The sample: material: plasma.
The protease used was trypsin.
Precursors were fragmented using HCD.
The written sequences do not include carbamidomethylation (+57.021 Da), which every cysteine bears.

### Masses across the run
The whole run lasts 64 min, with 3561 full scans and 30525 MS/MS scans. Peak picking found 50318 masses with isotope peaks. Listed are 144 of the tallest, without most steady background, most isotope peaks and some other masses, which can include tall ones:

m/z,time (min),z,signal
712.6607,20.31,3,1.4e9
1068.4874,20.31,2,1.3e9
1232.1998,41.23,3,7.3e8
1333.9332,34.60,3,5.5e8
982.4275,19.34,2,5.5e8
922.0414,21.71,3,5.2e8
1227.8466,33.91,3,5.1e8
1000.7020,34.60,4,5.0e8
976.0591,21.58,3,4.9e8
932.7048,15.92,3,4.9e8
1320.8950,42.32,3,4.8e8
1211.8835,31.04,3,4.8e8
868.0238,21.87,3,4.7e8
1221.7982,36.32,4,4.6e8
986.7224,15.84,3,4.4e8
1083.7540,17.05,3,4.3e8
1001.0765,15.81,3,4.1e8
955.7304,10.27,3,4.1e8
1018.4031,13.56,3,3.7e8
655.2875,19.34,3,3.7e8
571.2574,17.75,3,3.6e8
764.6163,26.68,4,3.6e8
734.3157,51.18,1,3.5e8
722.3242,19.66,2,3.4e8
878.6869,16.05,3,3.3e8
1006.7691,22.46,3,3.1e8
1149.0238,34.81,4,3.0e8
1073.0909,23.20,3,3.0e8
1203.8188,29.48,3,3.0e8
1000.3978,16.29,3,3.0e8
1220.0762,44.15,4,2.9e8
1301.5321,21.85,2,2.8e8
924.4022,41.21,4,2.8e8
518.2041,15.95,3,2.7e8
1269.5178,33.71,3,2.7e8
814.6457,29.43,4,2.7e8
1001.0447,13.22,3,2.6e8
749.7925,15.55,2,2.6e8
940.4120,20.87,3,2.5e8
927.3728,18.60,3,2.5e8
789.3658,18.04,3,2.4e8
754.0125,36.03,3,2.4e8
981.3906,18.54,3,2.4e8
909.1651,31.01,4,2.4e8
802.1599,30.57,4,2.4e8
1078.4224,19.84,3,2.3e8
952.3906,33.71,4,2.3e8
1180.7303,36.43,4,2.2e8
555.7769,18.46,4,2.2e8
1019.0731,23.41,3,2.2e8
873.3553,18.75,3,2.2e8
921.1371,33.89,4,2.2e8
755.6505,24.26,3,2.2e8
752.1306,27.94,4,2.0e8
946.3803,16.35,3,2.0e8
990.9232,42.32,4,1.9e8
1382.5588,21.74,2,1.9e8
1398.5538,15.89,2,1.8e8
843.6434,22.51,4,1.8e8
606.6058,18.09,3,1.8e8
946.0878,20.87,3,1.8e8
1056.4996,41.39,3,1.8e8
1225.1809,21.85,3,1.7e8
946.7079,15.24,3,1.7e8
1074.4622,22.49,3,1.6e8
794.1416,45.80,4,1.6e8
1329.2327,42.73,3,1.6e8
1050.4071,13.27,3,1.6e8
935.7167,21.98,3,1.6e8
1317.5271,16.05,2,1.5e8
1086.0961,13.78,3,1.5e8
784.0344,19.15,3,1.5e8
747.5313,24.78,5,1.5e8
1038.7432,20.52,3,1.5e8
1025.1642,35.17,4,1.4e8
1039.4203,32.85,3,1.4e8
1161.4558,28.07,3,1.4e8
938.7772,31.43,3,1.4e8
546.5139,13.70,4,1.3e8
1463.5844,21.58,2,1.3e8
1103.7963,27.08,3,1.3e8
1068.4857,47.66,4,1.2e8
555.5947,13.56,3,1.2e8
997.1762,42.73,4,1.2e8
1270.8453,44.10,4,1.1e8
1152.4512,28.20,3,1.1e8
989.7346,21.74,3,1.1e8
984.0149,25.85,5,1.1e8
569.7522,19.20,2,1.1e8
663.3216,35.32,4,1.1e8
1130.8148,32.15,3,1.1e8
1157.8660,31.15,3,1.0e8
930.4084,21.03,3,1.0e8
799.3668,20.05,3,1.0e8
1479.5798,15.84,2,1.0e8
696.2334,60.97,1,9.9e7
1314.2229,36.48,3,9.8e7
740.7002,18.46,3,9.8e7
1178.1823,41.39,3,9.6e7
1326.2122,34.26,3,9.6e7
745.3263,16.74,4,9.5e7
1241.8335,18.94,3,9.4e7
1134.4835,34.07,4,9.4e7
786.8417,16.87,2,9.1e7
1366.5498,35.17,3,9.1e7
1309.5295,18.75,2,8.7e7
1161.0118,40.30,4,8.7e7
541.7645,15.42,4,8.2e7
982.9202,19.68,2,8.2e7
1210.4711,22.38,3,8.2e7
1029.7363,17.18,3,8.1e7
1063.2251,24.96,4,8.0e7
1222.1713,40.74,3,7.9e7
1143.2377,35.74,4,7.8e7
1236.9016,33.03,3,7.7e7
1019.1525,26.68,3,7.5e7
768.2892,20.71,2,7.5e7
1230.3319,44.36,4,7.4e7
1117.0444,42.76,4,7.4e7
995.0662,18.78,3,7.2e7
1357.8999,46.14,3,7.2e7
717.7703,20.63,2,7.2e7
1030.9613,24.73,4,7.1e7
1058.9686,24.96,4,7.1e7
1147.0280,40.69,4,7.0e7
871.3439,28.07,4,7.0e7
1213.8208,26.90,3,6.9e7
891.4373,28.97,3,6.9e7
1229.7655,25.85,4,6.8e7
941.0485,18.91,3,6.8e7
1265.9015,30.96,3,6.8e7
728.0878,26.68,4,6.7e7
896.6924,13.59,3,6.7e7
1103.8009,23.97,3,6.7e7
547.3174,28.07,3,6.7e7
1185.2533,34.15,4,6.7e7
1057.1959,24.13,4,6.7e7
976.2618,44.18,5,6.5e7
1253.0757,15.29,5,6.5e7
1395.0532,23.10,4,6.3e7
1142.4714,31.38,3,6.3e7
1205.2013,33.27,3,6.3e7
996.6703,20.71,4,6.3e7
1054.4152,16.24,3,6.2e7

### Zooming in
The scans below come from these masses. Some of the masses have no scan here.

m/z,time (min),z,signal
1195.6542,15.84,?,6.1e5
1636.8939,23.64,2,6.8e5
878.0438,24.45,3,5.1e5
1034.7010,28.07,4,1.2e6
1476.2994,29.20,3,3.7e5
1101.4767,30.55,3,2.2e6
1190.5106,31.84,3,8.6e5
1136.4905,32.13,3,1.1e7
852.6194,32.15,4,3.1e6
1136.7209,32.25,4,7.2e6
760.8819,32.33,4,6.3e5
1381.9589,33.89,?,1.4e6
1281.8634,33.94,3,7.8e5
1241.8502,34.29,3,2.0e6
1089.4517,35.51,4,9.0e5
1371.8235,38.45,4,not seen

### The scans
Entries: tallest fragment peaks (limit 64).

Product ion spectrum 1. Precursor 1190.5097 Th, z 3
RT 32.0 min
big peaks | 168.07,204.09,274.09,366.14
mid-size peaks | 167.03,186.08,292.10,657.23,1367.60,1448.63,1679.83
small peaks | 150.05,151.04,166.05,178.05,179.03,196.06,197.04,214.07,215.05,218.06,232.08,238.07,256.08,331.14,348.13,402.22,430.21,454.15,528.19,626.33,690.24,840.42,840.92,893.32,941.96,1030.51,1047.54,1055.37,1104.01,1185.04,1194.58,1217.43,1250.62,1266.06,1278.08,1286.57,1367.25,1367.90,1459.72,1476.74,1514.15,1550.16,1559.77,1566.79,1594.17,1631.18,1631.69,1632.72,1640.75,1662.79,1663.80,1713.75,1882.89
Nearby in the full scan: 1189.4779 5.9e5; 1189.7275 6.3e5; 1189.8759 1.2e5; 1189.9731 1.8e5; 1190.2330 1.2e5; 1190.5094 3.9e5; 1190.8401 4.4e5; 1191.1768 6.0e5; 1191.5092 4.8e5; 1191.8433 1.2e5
First choice: CGLVPVLAENYNK plus an N-glycan near 2093 Da; its composition is open
How sure: probable, 90%
Alternative assignments: -
Annotation: 168.07: HexNAc-2H2O oxonium, 186.08: HexNAc-H2O oxonium, 204.09: HexNAc oxonium, 218.06: b2, 331.14: b3, 366.14: HexHexNAc oxonium, 402.22: a4, 430.21: b4, 528.19: Hex2HexNAc oxonium, 626.33: b6, 840.42: Y1++, 840.92: Y1++ isotope, 941.96: Y2++, 1030.51: y9-NH3, 1047.54: y9, 1104.01: Y4++, 1185.04: Y5++, 1476.74: Y0, 1679.83: Y1, 1882.89: Y2

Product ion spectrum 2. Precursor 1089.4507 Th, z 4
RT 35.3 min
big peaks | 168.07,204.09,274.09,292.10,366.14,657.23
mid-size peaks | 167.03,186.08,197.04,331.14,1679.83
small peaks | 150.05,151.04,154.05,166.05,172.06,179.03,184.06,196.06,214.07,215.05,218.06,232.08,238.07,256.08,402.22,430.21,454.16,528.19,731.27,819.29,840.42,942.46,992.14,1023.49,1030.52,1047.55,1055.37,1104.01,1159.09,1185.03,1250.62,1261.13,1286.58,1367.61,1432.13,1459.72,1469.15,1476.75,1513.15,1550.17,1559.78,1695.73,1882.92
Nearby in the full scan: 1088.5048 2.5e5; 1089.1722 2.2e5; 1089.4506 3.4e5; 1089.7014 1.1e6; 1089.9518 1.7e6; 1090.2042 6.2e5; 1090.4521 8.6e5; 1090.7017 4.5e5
First choice: CGLVPVLAENYNK carrying about 2878 Da of N-glycan of unsettled composition
How sure: probable, 90%
Alternative assignments: -
Annotation: 168.07: HexNAc-2H2O oxonium, 186.08: HexNAc-H2O oxonium, 204.09: HexNAc oxonium, 218.06: b2, 274.09: NeuAc-H2O oxonium, 292.10: NeuAc oxonium, 331.14: b3, 366.14: HexHexNAc oxonium, 402.22: a4, 430.21: b4, 528.19: Hex2HexNAc oxonium, 657.23: HexHexNAcNeuAc oxonium, 840.42: Y1++, 1030.52: y9-NH3, 1047.55: y9, 1104.01: Y4++, 1185.03: Y5++, 1476.75: Y0, 1679.83: Y1, 1882.92: Y2

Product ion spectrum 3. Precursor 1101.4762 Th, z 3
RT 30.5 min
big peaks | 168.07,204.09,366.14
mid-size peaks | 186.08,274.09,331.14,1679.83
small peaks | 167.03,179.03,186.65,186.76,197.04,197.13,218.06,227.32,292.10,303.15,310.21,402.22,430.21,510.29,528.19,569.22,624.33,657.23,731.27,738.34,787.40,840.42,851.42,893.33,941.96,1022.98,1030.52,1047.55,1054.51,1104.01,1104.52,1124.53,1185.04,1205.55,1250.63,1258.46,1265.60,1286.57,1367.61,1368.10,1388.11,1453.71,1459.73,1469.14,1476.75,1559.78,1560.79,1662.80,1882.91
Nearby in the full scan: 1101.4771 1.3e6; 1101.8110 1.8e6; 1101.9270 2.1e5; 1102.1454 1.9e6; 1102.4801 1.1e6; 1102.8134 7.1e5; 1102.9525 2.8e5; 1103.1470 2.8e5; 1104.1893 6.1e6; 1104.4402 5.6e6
First choice: CGLVPVLAENYNK with an N-glycan of about 1826 Da, composition not settled
How sure: probable, 90%
Alternative assignments: -
Annotation: 168.07: HexNAc-2H2O oxonium, 186.08: HexNAc-H2O oxonium, 197.13: VP internal, 204.09: HexNAc oxonium, 218.06: b2, 303.15: a3, 310.21: LVP internal, 331.14: b3, 366.14: HexHexNAc oxonium, 402.22: a4, 430.21: b4, 510.29: PVLAE internal, 528.19: Hex2HexNAc oxonium, 624.33: PVLAEN internal, 738.34: y6, 840.42: Y1++, 851.42: y7, 941.96: Y2++, 1022.98: Y3++, 1030.52: y9-NH3, 1047.55: y9, 1104.01: Y4++, 1104.52: Y4++ isotope, 1185.04: Y5++, 1476.75: Y0, 1679.83: Y1, 1882.91: Y2

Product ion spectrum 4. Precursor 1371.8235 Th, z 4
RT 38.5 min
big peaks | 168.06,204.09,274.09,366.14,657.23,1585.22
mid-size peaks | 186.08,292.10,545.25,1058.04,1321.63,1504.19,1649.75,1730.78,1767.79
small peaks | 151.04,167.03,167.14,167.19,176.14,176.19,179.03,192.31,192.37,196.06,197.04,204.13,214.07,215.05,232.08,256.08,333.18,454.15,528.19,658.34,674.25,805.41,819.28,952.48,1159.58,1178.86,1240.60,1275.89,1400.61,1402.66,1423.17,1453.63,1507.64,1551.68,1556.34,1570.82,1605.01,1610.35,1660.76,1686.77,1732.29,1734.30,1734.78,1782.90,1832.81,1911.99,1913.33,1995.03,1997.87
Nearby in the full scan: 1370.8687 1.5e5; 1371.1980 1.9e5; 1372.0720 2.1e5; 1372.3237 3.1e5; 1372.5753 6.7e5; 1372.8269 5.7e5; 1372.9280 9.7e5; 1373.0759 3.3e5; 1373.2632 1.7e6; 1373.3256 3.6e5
First choice: no reliable match

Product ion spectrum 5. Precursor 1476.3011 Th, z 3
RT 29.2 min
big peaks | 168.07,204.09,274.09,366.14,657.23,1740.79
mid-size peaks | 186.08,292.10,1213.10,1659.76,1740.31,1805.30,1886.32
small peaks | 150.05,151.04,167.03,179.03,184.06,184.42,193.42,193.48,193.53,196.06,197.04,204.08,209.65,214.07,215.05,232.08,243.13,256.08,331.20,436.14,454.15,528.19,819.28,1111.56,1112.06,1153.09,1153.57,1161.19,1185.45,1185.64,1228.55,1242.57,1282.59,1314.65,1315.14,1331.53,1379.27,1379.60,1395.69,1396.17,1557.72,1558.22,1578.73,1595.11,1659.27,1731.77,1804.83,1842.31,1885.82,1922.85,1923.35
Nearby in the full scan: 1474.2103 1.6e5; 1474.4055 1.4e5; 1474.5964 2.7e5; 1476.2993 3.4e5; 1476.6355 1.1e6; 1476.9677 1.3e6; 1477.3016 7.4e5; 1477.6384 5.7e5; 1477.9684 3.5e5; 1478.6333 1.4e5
First choice: no confident match

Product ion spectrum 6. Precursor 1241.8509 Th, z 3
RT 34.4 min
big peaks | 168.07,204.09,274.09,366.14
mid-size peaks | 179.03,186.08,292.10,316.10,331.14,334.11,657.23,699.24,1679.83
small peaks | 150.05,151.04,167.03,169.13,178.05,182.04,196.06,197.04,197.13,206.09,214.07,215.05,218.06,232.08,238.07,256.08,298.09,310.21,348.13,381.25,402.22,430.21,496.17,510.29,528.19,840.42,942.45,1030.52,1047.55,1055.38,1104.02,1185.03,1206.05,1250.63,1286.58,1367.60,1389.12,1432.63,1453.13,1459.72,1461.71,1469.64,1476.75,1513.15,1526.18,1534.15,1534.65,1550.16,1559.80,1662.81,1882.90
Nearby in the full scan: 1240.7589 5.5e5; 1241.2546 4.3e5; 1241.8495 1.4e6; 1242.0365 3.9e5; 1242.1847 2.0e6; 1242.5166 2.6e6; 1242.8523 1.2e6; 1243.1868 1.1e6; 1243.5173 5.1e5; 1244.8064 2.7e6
First choice: CGLVPVLAENYN(HexNAc5Hex4NeuAc2)K via the M+1 peak
How sure: probable, 90%
Alternative assignments: -
Annotation: 168.07: HexNAc-2H2O oxonium, 169.13: VP-CO internal, 186.08: HexNAc-H2O oxonium, 197.13: VP internal, 204.09: HexNAc oxonium, 218.06: b2, 274.09: NeuAc-H2O oxonium, 292.10: NeuAc oxonium, 310.21: LVP internal, 331.14: b3, 366.14: HexHexNAc oxonium, 381.25: PVLA internal, 402.22: a4, 430.21: b4, 510.29: PVLAE internal, 528.19: Hex2HexNAc oxonium, 657.23: HexHexNAcNeuAc oxonium, 840.42: Y1++, 1030.52: y9-NH3, 1047.55: y9, 1104.02: Y4++, 1185.03: Y5++, 1476.75: Y0, 1679.83: Y1, 1882.90: Y2

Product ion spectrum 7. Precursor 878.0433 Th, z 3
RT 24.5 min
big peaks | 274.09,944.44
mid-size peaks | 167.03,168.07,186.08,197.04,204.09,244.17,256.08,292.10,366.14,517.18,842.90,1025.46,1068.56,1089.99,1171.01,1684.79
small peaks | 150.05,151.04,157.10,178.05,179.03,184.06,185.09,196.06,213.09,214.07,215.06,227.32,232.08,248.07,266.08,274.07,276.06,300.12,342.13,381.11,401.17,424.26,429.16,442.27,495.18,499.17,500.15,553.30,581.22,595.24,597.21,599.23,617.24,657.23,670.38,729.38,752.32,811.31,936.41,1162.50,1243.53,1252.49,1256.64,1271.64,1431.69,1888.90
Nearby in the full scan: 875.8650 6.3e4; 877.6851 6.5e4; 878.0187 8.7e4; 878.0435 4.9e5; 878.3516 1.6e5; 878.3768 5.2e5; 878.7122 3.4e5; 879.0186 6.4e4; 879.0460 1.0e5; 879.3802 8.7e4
First choice: SPDESTPELSAEPTPK with O-linked sugar of composition HexNAc1Hex1NeuAc2 (+947.323 Da); the site is not settled
How sure: probable, 90%
Alternative assignments: -
Annotation: 157.10: a2, 168.07: HexNAc-2H2O oxonium, 185.09: b2, 186.08: HexNAc-H2O oxonium, 204.09: HexNAc oxonium, 213.09: PD internal, 244.17: y2, 274.09: NeuAc-H2O oxonium, 292.10: NeuAc oxonium, 300.12: b3, 342.13: PDE internal, 366.14: HexHexNAc oxonium, 401.17: a4, 424.26: y4-H2O, 429.16: b4, 442.27: y4, 553.30: y5-H2O, 599.23: b6-H2O, 617.24: b6, 657.23: HexHexNAcNeuAc oxonium, 729.38: y7, 842.90: Y0++, 944.44: Y1++, 1068.56: y10, 1243.53: b12, 1256.64: y12, 1684.79: Y0

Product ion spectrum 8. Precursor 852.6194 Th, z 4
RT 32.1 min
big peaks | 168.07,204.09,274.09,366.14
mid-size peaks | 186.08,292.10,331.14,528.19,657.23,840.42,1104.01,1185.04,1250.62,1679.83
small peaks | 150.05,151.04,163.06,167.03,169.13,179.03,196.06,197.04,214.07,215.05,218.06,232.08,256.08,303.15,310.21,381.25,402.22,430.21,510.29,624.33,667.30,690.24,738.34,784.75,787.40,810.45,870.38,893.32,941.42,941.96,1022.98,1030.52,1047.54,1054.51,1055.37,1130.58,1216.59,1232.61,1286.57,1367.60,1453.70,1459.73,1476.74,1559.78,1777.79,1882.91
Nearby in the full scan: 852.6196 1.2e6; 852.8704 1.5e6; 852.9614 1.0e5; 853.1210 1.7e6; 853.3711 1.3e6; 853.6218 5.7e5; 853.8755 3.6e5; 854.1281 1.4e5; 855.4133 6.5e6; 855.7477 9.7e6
First choice: CGLVPVLAENYNK with an N-glycan of about 1931 Da, composition not settled
How sure: probable, 90%
Alternative assignments: -
Annotation: 168.07: HexNAc-2H2O oxonium, 186.08: HexNAc-H2O oxonium, 204.09: HexNAc oxonium, 218.06: b2, 303.15: a3, 310.21: LVP internal, 331.14: b3, 366.14: HexHexNAc oxonium, 381.25: PVLA internal, 402.22: a4, 430.21: b4, 510.29: PVLAE internal, 528.19: Hex2HexNAc oxonium, 624.33: PVLAEN internal, 667.30: y5, 738.34: y6, 810.45: b8, 840.42: Y1++, 941.96: Y2++, 1022.98: Y3++, 1030.52: y9-NH3, 1047.54: y9, 1104.01: Y4++, 1185.04: Y5++, 1216.59: b11, 1476.74: Y0, 1679.83: Y1, 1882.91: Y2

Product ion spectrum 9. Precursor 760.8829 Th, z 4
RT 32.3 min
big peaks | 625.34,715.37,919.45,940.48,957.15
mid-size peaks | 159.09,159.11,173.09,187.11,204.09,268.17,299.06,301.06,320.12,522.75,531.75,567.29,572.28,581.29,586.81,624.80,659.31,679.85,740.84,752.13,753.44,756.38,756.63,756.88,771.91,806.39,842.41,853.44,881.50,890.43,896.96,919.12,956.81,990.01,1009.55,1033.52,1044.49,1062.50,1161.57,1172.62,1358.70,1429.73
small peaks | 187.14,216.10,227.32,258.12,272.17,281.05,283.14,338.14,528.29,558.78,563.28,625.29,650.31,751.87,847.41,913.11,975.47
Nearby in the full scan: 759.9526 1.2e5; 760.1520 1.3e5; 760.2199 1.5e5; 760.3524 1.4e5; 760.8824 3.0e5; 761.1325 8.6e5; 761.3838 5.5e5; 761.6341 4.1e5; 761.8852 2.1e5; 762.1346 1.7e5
First choice: ATLSCRASQSVSSYLAWYQQKPGQAPR
How sure: confident, 99%
Alternative assignments: -
Annotation: 159.09: immonium W, 159.11: SV-CO internal, 173.09: b2, 187.11: SV internal, 216.10: SQ internal, 258.12: AW internal, 268.17: b3-H2O, 272.17: y2, 283.14: PGQ internal, 320.12: SSY-H2O internal, 338.14: SSY internal, 522.75: b10-H2O++, 528.29: y5, 531.75: b10++, 572.28: b11-H2O++, 581.29: b11++, 586.81: y10++, 624.80: b12++, 625.34: y6, 659.31: b13-H2O++, 679.85: y11++, 715.37: y12++, 740.84: b14-H2O++, 753.44: y7, 756.38: prec-H2O++++, 756.63: prec-NH3++++, 756.88: prec-NH3++++ isotope, 771.91: y13++, 806.39: b15++, 847.41: b8, 853.44: y14++, 881.50: y8, 896.96: y15++, 919.12: y24+++, 919.45: y24+++ isotope, 940.48: y16++, 956.81: y25+++, 957.15: y25+++ isotope, 975.47: b9, 990.01: y17++, 1009.55: y9, 1033.52: y18++, 1044.49: b10-H2O, 1062.50: b10, 1161.57: b11, 1172.62: y10, 1358.70: y11, 1429.73: y12

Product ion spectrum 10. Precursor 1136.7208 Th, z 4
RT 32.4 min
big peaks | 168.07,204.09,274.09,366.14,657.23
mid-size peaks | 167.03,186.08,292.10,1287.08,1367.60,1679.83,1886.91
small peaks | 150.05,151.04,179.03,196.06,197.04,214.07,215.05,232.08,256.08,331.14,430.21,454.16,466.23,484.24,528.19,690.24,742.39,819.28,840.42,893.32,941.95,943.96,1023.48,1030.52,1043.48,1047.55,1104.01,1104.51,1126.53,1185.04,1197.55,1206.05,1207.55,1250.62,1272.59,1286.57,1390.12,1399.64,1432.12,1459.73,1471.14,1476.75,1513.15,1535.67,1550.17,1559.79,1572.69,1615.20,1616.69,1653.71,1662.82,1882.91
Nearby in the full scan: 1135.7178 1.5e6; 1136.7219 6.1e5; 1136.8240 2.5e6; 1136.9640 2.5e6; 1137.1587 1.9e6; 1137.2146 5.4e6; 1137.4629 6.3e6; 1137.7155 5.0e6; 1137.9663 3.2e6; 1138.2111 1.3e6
First choice: unidentified

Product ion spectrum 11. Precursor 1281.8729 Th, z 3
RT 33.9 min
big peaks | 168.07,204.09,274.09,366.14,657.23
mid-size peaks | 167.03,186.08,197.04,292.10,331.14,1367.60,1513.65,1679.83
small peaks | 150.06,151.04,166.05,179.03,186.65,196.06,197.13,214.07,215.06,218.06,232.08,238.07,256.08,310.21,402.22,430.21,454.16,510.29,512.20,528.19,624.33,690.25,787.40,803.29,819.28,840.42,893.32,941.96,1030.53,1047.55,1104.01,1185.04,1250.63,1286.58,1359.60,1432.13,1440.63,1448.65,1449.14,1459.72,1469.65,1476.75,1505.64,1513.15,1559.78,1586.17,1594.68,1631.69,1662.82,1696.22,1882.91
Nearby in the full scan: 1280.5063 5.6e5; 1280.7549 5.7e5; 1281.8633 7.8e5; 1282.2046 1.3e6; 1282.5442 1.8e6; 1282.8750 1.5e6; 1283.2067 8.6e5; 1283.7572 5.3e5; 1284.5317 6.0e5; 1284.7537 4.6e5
First choice: CGLVPVLAENYNK, glycosylated (about 2367 Da of glycan, composition uncertain)
How sure: probable, 90%
Alternative assignments: -
Annotation: 168.07: HexNAc-2H2O oxonium, 186.08: HexNAc-H2O oxonium, 197.13: VP internal, 204.09: HexNAc oxonium, 218.06: b2, 274.09: NeuAc-H2O oxonium, 292.10: NeuAc oxonium, 310.21: LVP internal, 331.14: b3, 366.14: HexHexNAc oxonium, 402.22: a4, 430.21: b4, 510.29: PVLAE internal, 528.19: Hex2HexNAc oxonium, 624.33: PVLAEN internal, 657.23: HexHexNAcNeuAc oxonium, 840.42: Y1++, 941.96: Y2++, 1030.53: y9-NH3, 1047.55: y9, 1104.01: Y4++, 1185.04: Y5++, 1476.75: Y0, 1679.83: Y1, 1882.91: Y2

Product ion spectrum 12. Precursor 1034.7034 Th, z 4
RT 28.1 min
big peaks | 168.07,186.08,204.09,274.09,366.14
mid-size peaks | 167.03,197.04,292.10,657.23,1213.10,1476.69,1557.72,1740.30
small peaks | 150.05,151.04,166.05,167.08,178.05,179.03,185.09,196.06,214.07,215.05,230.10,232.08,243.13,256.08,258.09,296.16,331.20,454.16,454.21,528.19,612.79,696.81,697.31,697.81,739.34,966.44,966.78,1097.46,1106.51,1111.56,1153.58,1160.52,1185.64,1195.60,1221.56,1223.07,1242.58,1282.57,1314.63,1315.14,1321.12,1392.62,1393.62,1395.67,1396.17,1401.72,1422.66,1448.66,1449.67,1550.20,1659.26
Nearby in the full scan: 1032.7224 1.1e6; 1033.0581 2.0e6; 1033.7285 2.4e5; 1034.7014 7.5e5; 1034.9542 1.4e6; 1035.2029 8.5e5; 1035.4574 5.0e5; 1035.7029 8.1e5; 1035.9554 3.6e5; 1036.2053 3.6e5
First choice: LETTVN(HexNAc4Hex5NeuAc1)YTDSQRPICLPSK
How sure: probable, 90%
Alternative assignments: -
Annotation: 167.08: PS-H2O internal, 168.07: HexNAc-2H2O oxonium, 185.09: PS internal, 186.08: HexNAc-H2O oxonium, 204.09: HexNAc oxonium, 243.13: b2, 274.09: NeuAc-H2O oxonium, 292.10: NeuAc oxonium, 331.20: y3, 366.14: HexHexNAc oxonium, 528.19: Hex2HexNAc oxonium, 657.23: HexHexNAcNeuAc oxonium, 1106.51: b10-H2O, 1111.56: Y0++, 1185.64: y10, 1213.10: Y1++, 1314.63: Y2++, 1315.14: Y2++ isotope, 1395.67: Y3++, 1396.17: Y3++ isotope, 1401.72: y12, 1476.69: Y4++, 1557.72: Y5++

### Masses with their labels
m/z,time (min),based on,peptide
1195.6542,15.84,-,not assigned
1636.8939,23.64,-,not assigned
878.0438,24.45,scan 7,"SPDESTPELSAEPTPK and O-linked sugar of composition HexNAc1Hex1NeuAc2 (+947.323 Da), position not fixed by the fragments"
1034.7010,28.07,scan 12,LETTVN(HexNAc4Hex5NeuAc1)YTDSQRPICLPSK
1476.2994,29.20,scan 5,not assigned
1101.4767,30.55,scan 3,"CGLVPVLAENYNK, glycosylated (about 1826 Da of glycan, composition uncertain)"
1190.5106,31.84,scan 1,"CGLVPVLAENYNK with an N-glycan of about 2093 Da, composition not settled"
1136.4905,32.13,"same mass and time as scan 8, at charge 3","CGLVPVLAENYNK with an N-glycan of about 1931 Da, composition not settled"
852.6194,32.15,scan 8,CGLVPVLAENYNK plus an N-glycan near 1931 Da; its composition is open
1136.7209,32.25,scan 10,not assigned
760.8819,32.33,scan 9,ATLSCRASQSVSSYLAWYQQKPGQAPR
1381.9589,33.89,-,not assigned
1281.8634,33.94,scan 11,"CGLVPVLAENYNK with an N-glycan of about 2367 Da, composition not settled"
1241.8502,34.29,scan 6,CGLVPVLAENYN(HexNAc5Hex4NeuAc2)K via the M+1 peak
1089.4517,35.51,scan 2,"CGLVPVLAENYNK with an N-glycan of about 2878 Da, composition not settled"
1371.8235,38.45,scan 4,not assigned